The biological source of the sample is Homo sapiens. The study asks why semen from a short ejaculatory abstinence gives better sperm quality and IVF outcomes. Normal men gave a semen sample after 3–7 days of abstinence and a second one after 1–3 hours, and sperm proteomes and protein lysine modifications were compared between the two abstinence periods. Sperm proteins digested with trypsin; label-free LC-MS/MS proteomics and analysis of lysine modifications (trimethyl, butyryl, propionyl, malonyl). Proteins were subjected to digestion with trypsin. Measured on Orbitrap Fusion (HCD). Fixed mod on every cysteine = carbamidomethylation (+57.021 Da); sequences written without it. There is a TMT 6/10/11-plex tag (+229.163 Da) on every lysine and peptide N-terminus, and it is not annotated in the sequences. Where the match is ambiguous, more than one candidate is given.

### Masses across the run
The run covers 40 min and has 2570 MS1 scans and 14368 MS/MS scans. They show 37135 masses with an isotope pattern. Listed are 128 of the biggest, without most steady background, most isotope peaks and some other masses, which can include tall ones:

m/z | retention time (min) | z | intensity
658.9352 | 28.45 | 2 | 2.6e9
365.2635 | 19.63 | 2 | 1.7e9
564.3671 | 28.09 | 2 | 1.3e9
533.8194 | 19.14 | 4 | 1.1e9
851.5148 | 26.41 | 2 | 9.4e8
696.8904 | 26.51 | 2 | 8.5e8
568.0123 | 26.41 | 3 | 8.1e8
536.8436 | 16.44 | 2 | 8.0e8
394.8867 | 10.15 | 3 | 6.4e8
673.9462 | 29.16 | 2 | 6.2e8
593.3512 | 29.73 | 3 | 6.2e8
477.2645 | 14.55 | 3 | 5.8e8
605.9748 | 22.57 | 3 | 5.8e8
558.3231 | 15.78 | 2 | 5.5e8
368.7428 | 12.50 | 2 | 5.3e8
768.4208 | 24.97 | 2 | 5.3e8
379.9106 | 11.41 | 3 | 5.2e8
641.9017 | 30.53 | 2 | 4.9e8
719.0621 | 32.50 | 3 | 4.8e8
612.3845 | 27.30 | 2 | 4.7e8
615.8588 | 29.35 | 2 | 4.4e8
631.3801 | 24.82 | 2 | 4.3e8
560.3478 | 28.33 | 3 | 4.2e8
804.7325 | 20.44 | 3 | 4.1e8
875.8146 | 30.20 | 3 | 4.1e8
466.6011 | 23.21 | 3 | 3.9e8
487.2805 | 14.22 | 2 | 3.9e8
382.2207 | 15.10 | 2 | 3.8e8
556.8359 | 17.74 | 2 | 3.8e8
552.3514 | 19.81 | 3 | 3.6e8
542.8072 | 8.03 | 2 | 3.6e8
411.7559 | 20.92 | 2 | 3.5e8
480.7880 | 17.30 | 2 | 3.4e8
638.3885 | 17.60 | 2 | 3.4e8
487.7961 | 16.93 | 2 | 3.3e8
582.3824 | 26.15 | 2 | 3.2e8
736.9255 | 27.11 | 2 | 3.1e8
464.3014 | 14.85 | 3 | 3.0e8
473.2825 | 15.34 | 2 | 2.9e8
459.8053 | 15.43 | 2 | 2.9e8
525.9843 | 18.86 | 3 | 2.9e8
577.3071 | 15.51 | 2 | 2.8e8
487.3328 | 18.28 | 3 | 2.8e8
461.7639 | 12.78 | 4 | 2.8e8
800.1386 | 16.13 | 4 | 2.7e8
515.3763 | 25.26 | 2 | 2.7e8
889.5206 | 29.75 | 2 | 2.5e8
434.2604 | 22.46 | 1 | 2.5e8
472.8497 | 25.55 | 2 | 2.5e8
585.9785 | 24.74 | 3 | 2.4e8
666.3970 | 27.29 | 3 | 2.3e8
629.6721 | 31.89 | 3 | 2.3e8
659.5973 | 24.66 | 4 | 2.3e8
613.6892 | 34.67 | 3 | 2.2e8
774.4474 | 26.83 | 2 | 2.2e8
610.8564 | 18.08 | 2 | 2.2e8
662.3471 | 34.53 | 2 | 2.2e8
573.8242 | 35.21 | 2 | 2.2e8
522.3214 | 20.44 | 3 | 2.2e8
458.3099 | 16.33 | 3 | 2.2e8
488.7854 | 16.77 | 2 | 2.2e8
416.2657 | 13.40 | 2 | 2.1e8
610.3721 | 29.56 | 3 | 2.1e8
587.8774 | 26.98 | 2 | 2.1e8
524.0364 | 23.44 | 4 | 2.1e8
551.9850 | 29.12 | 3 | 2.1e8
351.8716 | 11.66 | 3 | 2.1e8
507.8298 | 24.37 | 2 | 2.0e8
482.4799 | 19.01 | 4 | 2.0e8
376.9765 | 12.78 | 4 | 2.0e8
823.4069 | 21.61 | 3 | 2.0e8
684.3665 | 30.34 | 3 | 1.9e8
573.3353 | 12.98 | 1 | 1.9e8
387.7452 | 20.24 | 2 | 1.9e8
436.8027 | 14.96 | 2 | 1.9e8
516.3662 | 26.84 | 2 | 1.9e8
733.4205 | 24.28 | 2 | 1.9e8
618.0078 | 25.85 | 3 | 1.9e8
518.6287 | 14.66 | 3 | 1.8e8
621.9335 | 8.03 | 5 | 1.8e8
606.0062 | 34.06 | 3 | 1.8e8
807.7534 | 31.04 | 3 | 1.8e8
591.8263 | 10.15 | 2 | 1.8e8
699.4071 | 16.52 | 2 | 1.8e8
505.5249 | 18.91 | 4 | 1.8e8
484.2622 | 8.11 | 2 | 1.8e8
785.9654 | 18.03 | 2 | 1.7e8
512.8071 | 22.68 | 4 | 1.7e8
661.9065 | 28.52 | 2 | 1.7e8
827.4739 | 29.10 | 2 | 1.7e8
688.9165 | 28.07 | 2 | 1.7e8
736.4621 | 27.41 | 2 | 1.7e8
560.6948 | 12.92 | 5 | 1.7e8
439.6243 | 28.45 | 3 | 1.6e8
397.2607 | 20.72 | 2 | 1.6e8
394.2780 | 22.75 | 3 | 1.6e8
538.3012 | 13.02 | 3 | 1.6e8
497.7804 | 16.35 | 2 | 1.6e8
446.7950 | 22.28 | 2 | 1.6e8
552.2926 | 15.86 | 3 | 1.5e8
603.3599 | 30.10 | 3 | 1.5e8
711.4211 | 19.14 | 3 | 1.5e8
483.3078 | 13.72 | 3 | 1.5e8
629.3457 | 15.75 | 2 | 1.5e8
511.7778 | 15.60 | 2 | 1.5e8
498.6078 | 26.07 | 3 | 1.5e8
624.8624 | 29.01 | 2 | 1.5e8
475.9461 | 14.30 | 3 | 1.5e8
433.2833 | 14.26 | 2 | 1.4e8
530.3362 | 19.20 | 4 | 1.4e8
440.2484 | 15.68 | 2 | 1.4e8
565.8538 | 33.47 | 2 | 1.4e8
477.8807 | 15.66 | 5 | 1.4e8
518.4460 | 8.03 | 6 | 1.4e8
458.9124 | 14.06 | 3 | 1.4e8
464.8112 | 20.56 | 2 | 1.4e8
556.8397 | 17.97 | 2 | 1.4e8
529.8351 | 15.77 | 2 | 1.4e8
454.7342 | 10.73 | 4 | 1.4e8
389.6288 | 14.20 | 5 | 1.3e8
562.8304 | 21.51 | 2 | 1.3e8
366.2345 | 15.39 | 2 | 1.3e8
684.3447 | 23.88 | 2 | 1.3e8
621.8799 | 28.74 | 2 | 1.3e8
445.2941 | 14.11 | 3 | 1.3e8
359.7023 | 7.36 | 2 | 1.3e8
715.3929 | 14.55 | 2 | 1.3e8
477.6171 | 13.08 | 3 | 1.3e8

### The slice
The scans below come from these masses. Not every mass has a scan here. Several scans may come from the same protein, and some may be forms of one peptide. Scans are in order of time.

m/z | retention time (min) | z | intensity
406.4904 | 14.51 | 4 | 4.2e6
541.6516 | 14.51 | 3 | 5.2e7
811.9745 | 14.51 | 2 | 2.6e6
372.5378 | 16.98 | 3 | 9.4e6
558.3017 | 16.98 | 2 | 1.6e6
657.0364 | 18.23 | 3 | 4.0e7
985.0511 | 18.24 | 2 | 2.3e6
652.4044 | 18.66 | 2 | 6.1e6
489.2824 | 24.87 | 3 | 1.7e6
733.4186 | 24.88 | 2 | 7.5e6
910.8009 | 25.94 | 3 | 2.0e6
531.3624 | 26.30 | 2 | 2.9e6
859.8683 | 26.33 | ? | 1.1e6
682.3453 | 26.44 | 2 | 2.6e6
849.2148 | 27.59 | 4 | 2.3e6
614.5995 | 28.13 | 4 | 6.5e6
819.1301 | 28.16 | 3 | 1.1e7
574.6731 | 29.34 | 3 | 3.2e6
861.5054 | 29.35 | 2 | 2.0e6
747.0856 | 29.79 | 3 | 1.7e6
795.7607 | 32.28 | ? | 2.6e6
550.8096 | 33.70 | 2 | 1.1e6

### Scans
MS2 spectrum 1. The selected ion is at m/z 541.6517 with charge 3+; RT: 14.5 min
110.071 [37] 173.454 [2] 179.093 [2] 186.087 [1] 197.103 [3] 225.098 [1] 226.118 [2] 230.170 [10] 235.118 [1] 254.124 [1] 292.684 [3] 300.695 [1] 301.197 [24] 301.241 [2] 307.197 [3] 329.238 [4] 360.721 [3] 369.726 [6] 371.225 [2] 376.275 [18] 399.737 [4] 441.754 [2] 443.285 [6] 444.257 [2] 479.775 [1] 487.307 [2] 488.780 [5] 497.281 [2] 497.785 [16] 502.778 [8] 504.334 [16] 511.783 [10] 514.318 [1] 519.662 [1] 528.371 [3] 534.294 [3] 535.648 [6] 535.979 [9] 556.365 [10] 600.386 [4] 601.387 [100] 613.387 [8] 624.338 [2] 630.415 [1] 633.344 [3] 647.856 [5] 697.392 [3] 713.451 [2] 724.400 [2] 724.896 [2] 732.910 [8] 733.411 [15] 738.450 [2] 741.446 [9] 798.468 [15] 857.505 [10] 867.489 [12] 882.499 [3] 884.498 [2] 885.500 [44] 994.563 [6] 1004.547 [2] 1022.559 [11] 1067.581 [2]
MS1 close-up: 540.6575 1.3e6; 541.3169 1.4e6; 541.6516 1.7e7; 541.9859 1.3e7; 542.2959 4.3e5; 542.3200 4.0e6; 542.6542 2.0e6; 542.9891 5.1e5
Call: VNIGQGSHPQK (firm, 99%)
Fragment matches:
y1	376.275
y2	504.334
y3	601.387
y3++	301.197
y4	738.450
y4++	369.726
y6	882.499
y6++	441.754
y8	1067.581
y8++	534.294
y10++	647.856
b1	329.238
b2	443.285
b3	556.365
b4	613.387
b5	741.446
b6	798.468
b7	885.500
b8	1022.559
b8++	511.783
b10++	624.338
y2-NH3	487.307
y3-NH3++	292.684
b7-H2O	867.489
b8-H2O	1004.547
b8-H2O++	502.778
a1	301.241
a3	528.371
a5	713.451
a7	857.505
a8	994.563
prec-H2O+++	535.648
prec-NH3+++	535.979
internal-GQ	186.087
internal-SH-CO	197.103
internal-SH	225.098
internal-PQ	226.118
internal-HP	235.118
imm H	110.071
intact tag	230.170

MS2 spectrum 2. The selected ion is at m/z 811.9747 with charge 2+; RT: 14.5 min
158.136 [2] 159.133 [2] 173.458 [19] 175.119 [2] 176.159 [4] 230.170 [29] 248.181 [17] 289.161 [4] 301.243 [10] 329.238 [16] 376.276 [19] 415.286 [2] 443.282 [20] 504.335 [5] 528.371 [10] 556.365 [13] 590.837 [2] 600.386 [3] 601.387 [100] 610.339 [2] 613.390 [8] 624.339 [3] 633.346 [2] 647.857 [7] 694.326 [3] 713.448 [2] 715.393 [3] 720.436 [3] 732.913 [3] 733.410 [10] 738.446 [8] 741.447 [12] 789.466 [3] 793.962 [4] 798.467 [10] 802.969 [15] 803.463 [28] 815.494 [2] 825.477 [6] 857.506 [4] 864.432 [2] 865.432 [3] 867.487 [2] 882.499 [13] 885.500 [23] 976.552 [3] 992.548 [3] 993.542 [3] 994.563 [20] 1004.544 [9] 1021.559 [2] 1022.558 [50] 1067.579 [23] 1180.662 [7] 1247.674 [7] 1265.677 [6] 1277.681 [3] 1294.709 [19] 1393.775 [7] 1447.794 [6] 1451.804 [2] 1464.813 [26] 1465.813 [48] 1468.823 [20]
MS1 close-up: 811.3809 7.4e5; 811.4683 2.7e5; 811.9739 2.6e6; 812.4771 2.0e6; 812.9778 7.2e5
Same neutral mass as scan 1, in a different charge state and at about the same time. The peaks in common include scan 1's b10++, y1, y2, y3, y4, y6, y8 and y10++.
Call: VNIGQGSHPQK (firm, 99%)
Fragment matches:
y1	376.276
y2	504.335
y3	601.387
y4	738.446
y5	825.477
y6	882.499
y8	1067.579
y9	1180.662
y9++	590.837
y10	1294.709
y10++	647.857
b1	329.238
b2	443.282
b3	556.365
b4	613.390
b5	741.447
b6	798.467
b7	885.500
b8	1022.558
b10	1247.674
b10++	624.339
y4-H2O	720.436
y7-H2O	992.548
y10-NH3	1277.681
b7-H2O	867.487
b8-H2O	1004.544
a1	301.243
a2	415.286
a3	528.371
a5	713.448
a7	857.506
a8	994.563
prec-H2O++	802.969
prec-NH3++	803.463
intact tag	230.170
y7-H2O 13C	993.542

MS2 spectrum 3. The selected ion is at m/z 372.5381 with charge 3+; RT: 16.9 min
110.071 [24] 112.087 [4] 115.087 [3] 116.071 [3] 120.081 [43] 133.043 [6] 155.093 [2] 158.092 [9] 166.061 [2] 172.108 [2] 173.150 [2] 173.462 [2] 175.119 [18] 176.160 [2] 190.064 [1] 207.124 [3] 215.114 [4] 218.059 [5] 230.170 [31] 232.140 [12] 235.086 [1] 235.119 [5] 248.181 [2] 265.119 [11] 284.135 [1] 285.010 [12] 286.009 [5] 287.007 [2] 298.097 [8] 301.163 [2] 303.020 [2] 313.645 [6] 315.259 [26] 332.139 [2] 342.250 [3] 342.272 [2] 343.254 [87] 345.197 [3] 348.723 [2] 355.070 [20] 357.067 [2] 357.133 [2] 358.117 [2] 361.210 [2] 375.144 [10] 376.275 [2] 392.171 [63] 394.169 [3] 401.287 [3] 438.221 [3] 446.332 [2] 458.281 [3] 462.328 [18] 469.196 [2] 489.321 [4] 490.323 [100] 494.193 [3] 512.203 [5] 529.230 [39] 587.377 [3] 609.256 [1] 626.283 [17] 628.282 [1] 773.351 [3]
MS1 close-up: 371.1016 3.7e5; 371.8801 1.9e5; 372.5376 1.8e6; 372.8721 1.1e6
Call: LFPHCGR (good, 95%)
Fragment matches:
y1	175.119
y2	232.140
y3	392.171
y4	529.230
y4++	265.119
y5	626.283
y5++	313.645
y6	773.351
b1	343.254
b2	490.323
b3	587.377
y1-NH3	158.092
y2-NH3	215.114
y3-NH3	375.144
y4-NH3	512.203
y5-NH3	609.256
a1	315.259
a2	462.328
internal-CG-CO	190.064
internal-PH-CO	207.124
internal-CG	218.059
internal-PH	235.119
internal-HC	298.097
imm H	110.071
imm R-NH3	112.087
imm F	120.081
imm C(cam)	133.043
intact tag	230.170

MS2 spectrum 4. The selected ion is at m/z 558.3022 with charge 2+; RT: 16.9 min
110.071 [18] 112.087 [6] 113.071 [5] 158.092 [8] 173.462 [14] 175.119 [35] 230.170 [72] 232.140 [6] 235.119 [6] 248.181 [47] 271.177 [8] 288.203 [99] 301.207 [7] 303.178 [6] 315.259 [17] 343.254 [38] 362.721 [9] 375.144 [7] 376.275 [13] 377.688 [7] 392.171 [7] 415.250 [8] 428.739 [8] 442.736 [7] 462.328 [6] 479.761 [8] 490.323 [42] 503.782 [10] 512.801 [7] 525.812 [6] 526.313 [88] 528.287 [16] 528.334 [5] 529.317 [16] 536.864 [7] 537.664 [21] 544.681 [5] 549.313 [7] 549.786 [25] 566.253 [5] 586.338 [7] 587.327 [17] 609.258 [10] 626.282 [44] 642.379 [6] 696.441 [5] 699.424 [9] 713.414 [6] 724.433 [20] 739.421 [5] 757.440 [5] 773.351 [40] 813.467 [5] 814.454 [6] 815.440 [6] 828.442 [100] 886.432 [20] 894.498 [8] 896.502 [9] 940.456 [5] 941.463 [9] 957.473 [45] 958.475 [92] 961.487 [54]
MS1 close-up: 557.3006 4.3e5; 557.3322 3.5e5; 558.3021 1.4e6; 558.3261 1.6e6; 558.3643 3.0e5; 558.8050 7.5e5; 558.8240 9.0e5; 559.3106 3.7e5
The same neutral mass as scan 3, in a different charge state and at about the same time. Recurring here: that scan's b1, b2, y1, y2, y3, y5 and y6.
Call: LFPHCGR (good, 95%)
Fragment matches:
y1	175.119
y2	232.140
y3	392.171
y5	626.282
y6	773.351
b1	343.254
b2	490.323
b4	724.433
b4++	362.721
b5++	442.736
y1-NH3	158.092
y3-NH3	375.144
y5-NH3	609.258
a1	315.259
a2	462.328
a4	696.441
prec-NH3++	549.786
imm H	110.071
imm R-NH3	112.087
intact tag	230.170

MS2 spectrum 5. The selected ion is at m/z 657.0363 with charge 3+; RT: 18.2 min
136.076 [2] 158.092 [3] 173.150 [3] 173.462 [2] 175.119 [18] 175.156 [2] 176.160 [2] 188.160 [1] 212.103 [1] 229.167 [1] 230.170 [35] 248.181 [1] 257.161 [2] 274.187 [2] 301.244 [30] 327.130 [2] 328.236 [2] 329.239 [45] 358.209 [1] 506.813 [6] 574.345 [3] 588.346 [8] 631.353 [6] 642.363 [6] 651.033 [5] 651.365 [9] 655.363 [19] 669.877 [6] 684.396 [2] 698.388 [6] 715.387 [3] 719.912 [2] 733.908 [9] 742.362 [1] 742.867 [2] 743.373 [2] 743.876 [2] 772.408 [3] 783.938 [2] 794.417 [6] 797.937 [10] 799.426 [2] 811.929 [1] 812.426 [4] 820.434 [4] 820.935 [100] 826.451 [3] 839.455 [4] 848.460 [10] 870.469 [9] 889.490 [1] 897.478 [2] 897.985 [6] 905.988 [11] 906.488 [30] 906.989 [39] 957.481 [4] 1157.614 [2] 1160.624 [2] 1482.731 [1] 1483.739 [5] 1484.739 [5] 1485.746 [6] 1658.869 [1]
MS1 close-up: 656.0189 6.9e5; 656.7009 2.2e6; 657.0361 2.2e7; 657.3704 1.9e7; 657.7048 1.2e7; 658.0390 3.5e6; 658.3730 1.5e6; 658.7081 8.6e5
Call: VPNDKYYGAQTVR (firm, 99%)
Fragment matches:
y1	175.119
y2	274.187
y6	631.353
y7	794.417
y8	957.481
y10++	715.387
y11++	772.408
y12++	820.935
b1	329.239
b4	655.363
b5++	506.813
b6++	588.346
b7++	669.877
b8++	698.388
b9++	733.908
b10++	797.937
b11++	848.460
y1-NH3	158.092
y2-NH3	257.161
y3-NH3	358.209
y12-H2O++	811.929
y12-NH3++	812.426
b11-H2O++	839.455
b12-NH3++	889.490
a1	301.244
prec-H2O+++	651.033
prec-NH3+++	651.365
internal-PN	212.103
internal-PND	327.130
internal-KYY	684.396
internal-DKYY	799.426
imm Y	136.076
intact tag	230.170

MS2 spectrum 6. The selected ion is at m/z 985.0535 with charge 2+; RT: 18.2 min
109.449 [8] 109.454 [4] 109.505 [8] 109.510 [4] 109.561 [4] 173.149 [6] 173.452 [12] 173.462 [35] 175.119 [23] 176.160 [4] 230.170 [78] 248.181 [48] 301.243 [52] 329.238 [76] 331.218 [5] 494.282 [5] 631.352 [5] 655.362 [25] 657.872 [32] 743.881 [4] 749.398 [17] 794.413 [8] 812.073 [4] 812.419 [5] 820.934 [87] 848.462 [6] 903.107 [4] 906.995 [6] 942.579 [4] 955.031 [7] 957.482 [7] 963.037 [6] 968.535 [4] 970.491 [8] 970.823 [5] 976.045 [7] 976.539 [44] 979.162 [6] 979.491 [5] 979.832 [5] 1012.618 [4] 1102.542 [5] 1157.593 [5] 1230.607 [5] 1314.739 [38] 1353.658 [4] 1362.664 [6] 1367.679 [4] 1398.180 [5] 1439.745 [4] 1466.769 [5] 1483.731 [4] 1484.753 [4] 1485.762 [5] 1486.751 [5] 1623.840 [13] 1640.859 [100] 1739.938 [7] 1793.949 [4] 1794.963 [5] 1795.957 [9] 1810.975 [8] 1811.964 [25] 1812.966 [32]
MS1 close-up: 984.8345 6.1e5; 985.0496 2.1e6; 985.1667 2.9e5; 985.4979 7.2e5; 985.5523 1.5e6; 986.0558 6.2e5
Same neutral mass as scan 5, at another charge and at about the same time. Shared peaks include scan 5's b1, b4, b11++, y1, y6, y7, y8 and y12++.
Call: VPNDKYYGAQTVR (firm, 99%)
Fragment matches:
y1	175.119
y6	631.352
y7	794.413
y8	957.482
y9	1314.739
y9++	657.872
y12	1640.859
y12++	820.934
b1	329.238
b4	655.362
b5	1012.618
b11++	848.462
y12-NH3	1623.840
y12-NH3++	812.419
a1	301.243
prec-H2O++	976.045
prec-NH3++	976.539
intact tag	230.170

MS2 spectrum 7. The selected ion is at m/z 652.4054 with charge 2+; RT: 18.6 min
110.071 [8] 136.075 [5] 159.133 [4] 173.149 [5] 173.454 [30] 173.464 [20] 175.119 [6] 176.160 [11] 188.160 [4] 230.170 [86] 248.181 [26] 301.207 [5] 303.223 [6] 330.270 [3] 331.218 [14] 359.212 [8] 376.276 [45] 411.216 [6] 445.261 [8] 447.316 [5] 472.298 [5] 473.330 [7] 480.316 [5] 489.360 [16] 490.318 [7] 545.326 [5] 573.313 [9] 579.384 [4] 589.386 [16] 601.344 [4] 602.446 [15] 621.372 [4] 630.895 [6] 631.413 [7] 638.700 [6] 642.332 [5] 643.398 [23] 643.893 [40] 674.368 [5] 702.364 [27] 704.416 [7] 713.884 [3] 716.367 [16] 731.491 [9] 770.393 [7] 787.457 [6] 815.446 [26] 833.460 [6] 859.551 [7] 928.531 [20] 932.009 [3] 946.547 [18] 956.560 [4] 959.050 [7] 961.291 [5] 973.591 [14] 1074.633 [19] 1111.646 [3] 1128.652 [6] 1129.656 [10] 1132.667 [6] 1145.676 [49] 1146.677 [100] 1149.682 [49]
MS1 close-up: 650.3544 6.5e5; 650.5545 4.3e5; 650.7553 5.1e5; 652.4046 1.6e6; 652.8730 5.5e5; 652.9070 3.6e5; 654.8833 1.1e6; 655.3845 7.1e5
Call: TNQEILK (firm, 99%)
Fragment matches:
y1	376.276
y2	489.360
y3	602.446
y4	731.491
y5	859.551
y6	973.591
b1	331.218
b2	445.261
b3	573.313
b4	702.364
b5	815.446
b6	928.531
y6-NH3	956.560
a1	303.223
a3	545.326
a4	674.368
a5	787.457
prec-H2O++	643.398
prec-NH3++	643.893
intact tag	230.170

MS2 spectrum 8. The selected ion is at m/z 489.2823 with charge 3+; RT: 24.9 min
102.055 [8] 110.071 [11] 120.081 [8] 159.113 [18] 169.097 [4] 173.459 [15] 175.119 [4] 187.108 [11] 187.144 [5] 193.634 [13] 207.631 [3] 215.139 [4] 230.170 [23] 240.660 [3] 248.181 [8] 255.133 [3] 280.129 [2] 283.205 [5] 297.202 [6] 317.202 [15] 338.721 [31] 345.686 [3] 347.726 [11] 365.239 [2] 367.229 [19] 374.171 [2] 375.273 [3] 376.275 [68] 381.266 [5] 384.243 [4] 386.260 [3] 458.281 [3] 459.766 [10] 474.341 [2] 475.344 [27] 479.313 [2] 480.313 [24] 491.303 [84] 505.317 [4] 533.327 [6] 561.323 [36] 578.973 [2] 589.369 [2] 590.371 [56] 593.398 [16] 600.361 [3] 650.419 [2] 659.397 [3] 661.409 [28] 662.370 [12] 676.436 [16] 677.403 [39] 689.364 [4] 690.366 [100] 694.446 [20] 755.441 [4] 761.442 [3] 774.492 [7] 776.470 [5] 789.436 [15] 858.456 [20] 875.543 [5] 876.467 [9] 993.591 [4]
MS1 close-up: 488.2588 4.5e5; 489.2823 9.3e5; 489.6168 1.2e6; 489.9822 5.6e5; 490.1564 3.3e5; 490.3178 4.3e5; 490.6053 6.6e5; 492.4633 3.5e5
Call: SPFEVSVDK (firm, 99%)
Fragment matches:
y1	376.275
y2	491.303
y3	590.371
y4	677.403
y5	776.470
b1	317.202
b3	561.323
b4	690.366
b5	789.436
b6	876.467
y4-H2O	659.397
b6-H2O	858.456
a2	386.260
a3	533.327
a4	662.370
a5	761.442
internal-VS-CO	159.113
internal-VS-H2O	169.097
internal-VS	187.108
internal-PFE	374.171
imm E	102.055
imm F	120.081
intact tag	230.170
Probably co-isolated: HLLTLADVK, 3+, precursor 489.98. Ions: y2 475.344, b2 480.313, b3 593.398, y4 661.409, b4 694.446, y5 774.492, y6 875.543, b7 993.591

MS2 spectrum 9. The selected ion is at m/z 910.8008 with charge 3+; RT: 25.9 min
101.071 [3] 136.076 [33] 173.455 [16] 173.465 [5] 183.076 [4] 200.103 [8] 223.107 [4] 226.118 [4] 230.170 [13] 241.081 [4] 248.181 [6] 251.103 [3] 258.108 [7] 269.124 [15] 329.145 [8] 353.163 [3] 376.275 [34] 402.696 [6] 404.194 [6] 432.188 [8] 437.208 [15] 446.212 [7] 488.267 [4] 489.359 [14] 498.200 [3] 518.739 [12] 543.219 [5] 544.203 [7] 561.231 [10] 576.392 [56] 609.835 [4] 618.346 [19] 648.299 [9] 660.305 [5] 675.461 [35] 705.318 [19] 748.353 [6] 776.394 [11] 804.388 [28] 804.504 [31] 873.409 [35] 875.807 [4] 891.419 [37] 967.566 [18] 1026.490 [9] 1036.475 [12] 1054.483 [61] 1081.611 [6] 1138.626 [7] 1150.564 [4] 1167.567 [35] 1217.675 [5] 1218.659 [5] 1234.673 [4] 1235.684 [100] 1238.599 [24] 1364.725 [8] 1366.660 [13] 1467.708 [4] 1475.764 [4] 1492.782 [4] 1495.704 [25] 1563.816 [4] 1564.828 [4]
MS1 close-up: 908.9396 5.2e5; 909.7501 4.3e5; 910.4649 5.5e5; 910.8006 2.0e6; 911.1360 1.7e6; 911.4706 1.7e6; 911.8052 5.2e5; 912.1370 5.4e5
Call: NGSCGVSYIAQEPGNYEVSIK (firm, 99%)
Fragment matches:
y1	376.275
y2	489.359
y3	576.392
y4	675.461
y5	804.504
y6	967.566
y7	1081.611
y8	1138.626
y9	1235.684
y9++	618.346
y10	1364.725
y11	1492.782
y12	1563.816
b3	488.267
b4	648.299
b5	705.318
b6	804.388
b7	891.419
b8	1054.483
b9	1167.567
b10	1238.599
b11	1366.660
b12	1495.704
y9-H2O	1217.675
y9-NH3	1218.659
y9-NH3++	609.835
y11-NH3	1475.764
b7-H2O	873.409
b8-H2O	1036.475
a6	776.394
a8	1026.490
a12	1467.708
internal-AQ	200.103
internal-SY-CO	223.107
internal-SY	251.103
internal-QE	258.108
internal-PGN	269.124
internal-AQE	329.145
internal-PGNY	432.188
internal-PGNYE	561.231
imm Q	101.071
imm Y	136.076
intact tag	230.170
y12 13C	1564.828

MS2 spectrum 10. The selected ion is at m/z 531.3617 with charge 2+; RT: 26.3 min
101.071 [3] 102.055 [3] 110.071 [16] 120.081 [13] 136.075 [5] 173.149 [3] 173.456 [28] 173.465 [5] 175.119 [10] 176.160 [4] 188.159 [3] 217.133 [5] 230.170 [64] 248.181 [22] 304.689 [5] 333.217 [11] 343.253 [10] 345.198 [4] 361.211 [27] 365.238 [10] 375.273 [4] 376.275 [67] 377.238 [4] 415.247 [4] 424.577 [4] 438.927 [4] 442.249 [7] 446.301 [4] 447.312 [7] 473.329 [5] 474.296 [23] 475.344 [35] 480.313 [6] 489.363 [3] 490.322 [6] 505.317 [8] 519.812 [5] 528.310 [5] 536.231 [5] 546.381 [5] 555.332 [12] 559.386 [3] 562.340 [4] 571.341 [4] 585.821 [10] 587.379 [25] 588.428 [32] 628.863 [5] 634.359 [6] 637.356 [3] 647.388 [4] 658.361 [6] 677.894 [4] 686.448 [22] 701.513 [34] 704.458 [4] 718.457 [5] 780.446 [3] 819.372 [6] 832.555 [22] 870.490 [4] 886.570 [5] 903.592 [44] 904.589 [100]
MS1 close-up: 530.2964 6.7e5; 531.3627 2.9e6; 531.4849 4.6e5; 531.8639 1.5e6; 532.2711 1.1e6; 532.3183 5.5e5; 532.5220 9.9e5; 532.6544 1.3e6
Call: none found

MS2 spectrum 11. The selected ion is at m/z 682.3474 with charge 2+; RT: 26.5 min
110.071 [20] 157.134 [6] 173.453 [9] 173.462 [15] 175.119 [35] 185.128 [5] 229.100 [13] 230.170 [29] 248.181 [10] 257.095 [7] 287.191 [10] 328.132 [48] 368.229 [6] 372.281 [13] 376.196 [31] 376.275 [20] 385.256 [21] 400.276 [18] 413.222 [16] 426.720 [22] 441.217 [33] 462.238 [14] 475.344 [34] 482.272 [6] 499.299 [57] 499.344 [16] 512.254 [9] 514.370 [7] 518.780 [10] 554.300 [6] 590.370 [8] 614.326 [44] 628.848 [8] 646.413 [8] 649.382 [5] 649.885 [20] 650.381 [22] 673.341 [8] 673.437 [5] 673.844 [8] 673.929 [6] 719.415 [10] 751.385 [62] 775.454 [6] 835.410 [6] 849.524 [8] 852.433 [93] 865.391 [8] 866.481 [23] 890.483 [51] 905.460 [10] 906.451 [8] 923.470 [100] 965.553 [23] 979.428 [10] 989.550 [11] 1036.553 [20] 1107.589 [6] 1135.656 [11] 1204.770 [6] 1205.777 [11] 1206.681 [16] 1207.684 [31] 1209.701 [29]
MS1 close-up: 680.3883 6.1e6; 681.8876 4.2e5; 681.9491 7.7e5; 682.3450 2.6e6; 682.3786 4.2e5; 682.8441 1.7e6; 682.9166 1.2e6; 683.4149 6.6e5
Call: no reliable match
Part of the spectrum fits: GIVFEDVK, 2+, precursor 682.92. Ions: y1 376.275, b2 400.276, y2 475.344, b3 499.344, y3 590.370, b4 646.413, y4 719.415, b5 775.454, y5 866.481, b6 890.483, y6 965.553, b7 989.550

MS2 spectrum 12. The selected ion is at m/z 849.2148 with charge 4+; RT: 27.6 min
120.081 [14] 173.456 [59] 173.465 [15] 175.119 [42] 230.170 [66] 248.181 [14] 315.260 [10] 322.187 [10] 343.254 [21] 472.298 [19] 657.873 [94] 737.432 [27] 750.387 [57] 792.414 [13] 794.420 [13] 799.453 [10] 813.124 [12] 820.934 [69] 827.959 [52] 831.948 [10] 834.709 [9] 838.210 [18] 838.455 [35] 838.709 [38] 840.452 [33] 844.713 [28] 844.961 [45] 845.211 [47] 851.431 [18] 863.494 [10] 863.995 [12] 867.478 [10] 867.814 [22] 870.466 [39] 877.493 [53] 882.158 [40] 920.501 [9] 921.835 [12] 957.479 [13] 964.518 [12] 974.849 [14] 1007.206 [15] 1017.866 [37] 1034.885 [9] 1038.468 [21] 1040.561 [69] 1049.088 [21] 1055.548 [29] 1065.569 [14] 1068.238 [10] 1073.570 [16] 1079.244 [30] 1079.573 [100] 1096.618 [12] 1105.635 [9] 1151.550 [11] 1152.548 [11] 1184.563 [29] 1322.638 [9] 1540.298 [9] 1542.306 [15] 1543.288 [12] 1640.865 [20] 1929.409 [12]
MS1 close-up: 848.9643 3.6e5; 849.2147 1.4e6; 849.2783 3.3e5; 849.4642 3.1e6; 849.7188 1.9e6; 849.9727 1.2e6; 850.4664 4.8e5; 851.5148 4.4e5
Compared with scan 6, the neutral mass is about 1424.74 Da heavier. Recurring here: that scan's y1, y7, y8, y9++, y12 and y12++.
Call: IEYDTFGELKVPNDKYYGAQTVR (firm, 99%)
Fragment matches:
y1	175.119
y7	794.420
y8	957.479
y9++	657.873
y12	1640.865
y12++	820.934
y13++	870.466
y14++	1049.088
y15++	1105.635
y15+++	737.432
y17+++	799.453
y19+++	882.158
y20+++	920.501
y21+++	974.849
y22+++	1017.866
b1	343.254
b2	472.298
b4	750.387
b5	851.431
b8	1184.563
b10++	827.959
b11++	877.493
b14++	1040.561
b15+++	813.124
b16+++	867.478
b17+++	921.835
b19+++	964.518
b20+++	1007.206
a1	315.260
prec-H2O++++	844.713
prec-NH3++++	844.961
imm F	120.081
intact tag	230.170
prec-NH3++++ 13C	845.211
b16+++ 13C	867.814

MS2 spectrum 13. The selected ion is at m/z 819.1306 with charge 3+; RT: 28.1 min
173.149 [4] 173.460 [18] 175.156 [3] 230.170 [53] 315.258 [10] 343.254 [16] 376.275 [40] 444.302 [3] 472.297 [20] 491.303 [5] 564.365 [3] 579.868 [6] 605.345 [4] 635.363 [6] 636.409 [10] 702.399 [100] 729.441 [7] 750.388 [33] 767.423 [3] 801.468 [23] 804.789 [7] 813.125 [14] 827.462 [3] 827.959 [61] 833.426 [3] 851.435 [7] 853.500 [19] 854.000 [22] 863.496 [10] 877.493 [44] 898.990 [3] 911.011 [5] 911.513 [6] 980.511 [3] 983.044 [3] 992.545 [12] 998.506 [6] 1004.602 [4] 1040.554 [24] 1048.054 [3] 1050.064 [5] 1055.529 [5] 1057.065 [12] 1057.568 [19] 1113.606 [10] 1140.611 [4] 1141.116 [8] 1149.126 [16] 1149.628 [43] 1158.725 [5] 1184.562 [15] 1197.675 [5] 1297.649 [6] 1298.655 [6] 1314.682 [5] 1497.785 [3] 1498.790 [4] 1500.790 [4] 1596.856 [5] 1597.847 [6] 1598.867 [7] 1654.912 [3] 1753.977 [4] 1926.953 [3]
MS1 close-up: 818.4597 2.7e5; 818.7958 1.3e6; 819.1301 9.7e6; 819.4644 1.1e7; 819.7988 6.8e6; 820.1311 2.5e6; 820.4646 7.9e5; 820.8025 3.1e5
Against scan 12, the neutral mass is about 938.46 Da lighter. The peaks in common include that scan's b1, b2, b4, b5, b8, b10++, b11++ and b14++. Moved by the same mass, divided by the ion's charge: scan 12's y12 to 702.399 (y4 here), y14++ to 579.868 (y6++ here), y15++ to 636.409 (y7++ here).
Call: IEYDTFGELKVPNDK (firm, 99%)
Fragment matches:
y1	376.275
y2	491.303
y3	605.345
y4	702.399
y5	801.468
y6	1158.725
y6++	579.868
y7++	636.409
y9++	729.441
y11++	853.500
y12++	911.011
y13++	992.545
y14++	1057.065
b1	343.254
b2	472.297
b3	635.363
b4	750.388
b5	851.435
b6	998.506
b7	1055.529
b8	1184.562
b9	1297.649
b10	1654.912
b10++	827.959
b11	1753.977
b11++	877.493
b13++	983.044
b14++	1040.554
y14-H2O++	1048.054
b5-H2O	833.426
a1	315.258
a2	444.302
prec-H2O+++	813.125
intact tag	230.170
y11++ 13C	854.000
y12++ 13C	911.513
y14++ 13C	1057.568
b9 13C	1298.655

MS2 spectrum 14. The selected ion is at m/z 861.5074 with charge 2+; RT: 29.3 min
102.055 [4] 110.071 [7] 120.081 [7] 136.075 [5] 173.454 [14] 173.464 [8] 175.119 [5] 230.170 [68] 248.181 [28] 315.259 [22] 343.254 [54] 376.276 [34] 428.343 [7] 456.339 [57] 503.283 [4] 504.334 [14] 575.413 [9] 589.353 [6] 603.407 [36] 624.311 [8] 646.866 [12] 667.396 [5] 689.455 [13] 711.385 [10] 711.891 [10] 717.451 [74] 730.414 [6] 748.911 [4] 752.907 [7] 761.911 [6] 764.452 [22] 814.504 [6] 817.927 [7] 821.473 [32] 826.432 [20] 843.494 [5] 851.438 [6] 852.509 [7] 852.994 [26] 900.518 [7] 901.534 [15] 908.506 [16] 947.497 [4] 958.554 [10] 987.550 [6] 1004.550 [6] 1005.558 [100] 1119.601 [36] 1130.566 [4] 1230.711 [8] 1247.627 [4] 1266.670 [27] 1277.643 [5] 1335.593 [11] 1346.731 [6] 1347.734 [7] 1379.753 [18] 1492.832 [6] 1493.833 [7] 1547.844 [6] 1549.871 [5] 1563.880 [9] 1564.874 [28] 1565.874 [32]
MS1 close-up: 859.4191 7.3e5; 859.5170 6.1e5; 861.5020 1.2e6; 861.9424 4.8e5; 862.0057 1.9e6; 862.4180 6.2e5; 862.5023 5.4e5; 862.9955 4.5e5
Call: LLFNPSGPYQK (firm, 99%)
Fragment matches:
y1	376.276
y2	504.334
y3	667.396
y4	764.452
y5	821.473
y6	908.506
y7	1005.558
y7++	503.283
y8	1119.601
y9	1266.670
y10	1379.753
b1	343.254
b2	456.339
b3	603.407
b4	717.451
b5	814.504
b6	901.534
b7	958.554
b10	1346.731
y7-H2O	987.550
a1	315.259
a2	428.343
a3	575.413
a4	689.455
prec-NH3++	852.994
imm F	120.081
imm Y	136.075
intact tag	230.170
b10 13C	1347.734

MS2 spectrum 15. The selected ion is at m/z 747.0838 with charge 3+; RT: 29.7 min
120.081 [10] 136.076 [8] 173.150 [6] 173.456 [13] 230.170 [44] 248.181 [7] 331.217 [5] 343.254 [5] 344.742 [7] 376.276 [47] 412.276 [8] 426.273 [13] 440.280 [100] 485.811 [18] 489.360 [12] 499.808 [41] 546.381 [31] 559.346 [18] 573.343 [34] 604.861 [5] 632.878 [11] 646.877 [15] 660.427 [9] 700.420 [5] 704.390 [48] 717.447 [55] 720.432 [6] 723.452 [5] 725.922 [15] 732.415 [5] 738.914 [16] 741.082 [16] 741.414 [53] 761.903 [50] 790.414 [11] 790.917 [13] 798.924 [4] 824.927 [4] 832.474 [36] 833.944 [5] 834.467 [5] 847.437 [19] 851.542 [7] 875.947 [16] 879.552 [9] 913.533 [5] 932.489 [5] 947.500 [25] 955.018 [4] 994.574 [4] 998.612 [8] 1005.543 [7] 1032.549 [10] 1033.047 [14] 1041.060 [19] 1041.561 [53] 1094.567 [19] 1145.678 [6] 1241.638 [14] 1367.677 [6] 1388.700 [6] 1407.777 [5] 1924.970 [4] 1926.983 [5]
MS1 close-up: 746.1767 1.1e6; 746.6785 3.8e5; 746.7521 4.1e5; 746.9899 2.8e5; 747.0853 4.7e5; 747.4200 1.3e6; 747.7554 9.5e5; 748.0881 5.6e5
Call: TKYFFFDDGNGLK (firm, 99%)
Fragment matches:
y1	376.276
y2	489.360
y3	546.381
y4	660.427
y5	717.447
y6	832.474
y7	947.500
y8	1094.567
y9	1241.638
y10	1388.700
y12++	955.018
b1	331.217
b2++	344.742
b3	851.542
b3++	426.273
b4	998.612
b4++	499.808
b5	1145.678
b5++	573.343
b6++	646.877
b7	1407.777
b7++	704.390
b8++	761.903
b9++	790.414
b10++	847.437
b11++	875.947
b12++	932.489
y5-NH3	700.420
prec-H2O+++	741.082
prec-NH3+++	741.414
imm F	120.081
imm Y	136.076
intact tag	230.170
b9++ 13C	790.917

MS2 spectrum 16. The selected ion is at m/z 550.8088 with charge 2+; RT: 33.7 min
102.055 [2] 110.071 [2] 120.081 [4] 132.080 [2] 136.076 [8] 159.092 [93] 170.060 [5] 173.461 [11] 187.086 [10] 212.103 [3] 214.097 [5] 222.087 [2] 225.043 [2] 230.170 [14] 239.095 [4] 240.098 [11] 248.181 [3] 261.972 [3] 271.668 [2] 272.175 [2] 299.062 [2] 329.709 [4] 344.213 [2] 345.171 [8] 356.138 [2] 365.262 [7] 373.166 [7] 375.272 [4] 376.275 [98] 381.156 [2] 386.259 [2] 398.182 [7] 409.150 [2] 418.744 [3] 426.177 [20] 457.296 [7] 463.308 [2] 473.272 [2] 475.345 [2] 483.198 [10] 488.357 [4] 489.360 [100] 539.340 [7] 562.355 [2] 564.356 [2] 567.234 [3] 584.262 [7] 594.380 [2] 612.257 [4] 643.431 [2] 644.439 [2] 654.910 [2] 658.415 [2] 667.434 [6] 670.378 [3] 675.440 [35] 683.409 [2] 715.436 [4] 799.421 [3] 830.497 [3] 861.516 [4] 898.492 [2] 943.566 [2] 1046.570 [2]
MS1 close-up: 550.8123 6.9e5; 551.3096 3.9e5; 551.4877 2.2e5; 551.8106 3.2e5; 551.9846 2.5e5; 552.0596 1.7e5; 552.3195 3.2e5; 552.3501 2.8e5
Call: none found

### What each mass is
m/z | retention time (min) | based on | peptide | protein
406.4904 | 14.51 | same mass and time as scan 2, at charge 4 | VNIGQGSHPQK | FLNB
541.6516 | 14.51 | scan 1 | VNIGQGSHPQK | FLNB
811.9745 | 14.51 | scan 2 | VNIGQGSHPQK | FLNB
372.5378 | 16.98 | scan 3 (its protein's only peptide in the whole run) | LFPHCGR | ATP6V0D1 (or a close relative) (rests on one peptide)
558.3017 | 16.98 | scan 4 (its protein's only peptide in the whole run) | LFPHCGR | ATP6V0D1 (or a close relative) (rests on one peptide)
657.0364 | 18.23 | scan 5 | VPNDKYYGAQTVR | FH
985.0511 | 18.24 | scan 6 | VPNDKYYGAQTVR | FH
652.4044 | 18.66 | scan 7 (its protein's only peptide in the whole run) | TNQEILK | RALGAPB (rests on one peptide)
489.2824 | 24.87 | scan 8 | SPFEVSVDK | FLNB
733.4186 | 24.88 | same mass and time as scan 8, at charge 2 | SPFEVSVDK | FLNB
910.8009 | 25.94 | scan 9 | NGSCGVSYIAQEPGNYEVSIK | FLNB
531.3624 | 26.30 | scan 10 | unassigned | -
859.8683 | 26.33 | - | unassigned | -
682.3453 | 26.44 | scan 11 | unassigned | -
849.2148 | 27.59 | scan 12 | IEYDTFGELKVPNDKYYGAQTVR | FH
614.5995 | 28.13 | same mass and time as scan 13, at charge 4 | IEYDTFGELKVPNDK | FH
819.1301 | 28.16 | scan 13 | IEYDTFGELKVPNDK | FH
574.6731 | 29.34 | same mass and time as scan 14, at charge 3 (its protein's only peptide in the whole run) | LLFNPSGPYQK | CKLF (rests on one peptide)
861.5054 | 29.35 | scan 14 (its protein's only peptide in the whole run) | LLFNPSGPYQK | CKLF (rests on one peptide)
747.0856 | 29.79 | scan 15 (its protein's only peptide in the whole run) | TKYFFFDDGNGLK | SPCS3 (rests on one peptide)
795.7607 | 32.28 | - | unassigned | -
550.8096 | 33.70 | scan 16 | unassigned | -

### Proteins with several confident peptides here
- Scans 1, 2, 8 and 9: 3 peptides of Filamin-B (FLNB, O75369). These scans cover residues 341-349, 734-744 and 2245-2265 of its 2602 residues.
- Scans 5, 6, 12 and 13: 3 peptides of Fumarate hydratase, mitochondrial (FH, P07954). These scans cover residues 52-74 of its 510 residues.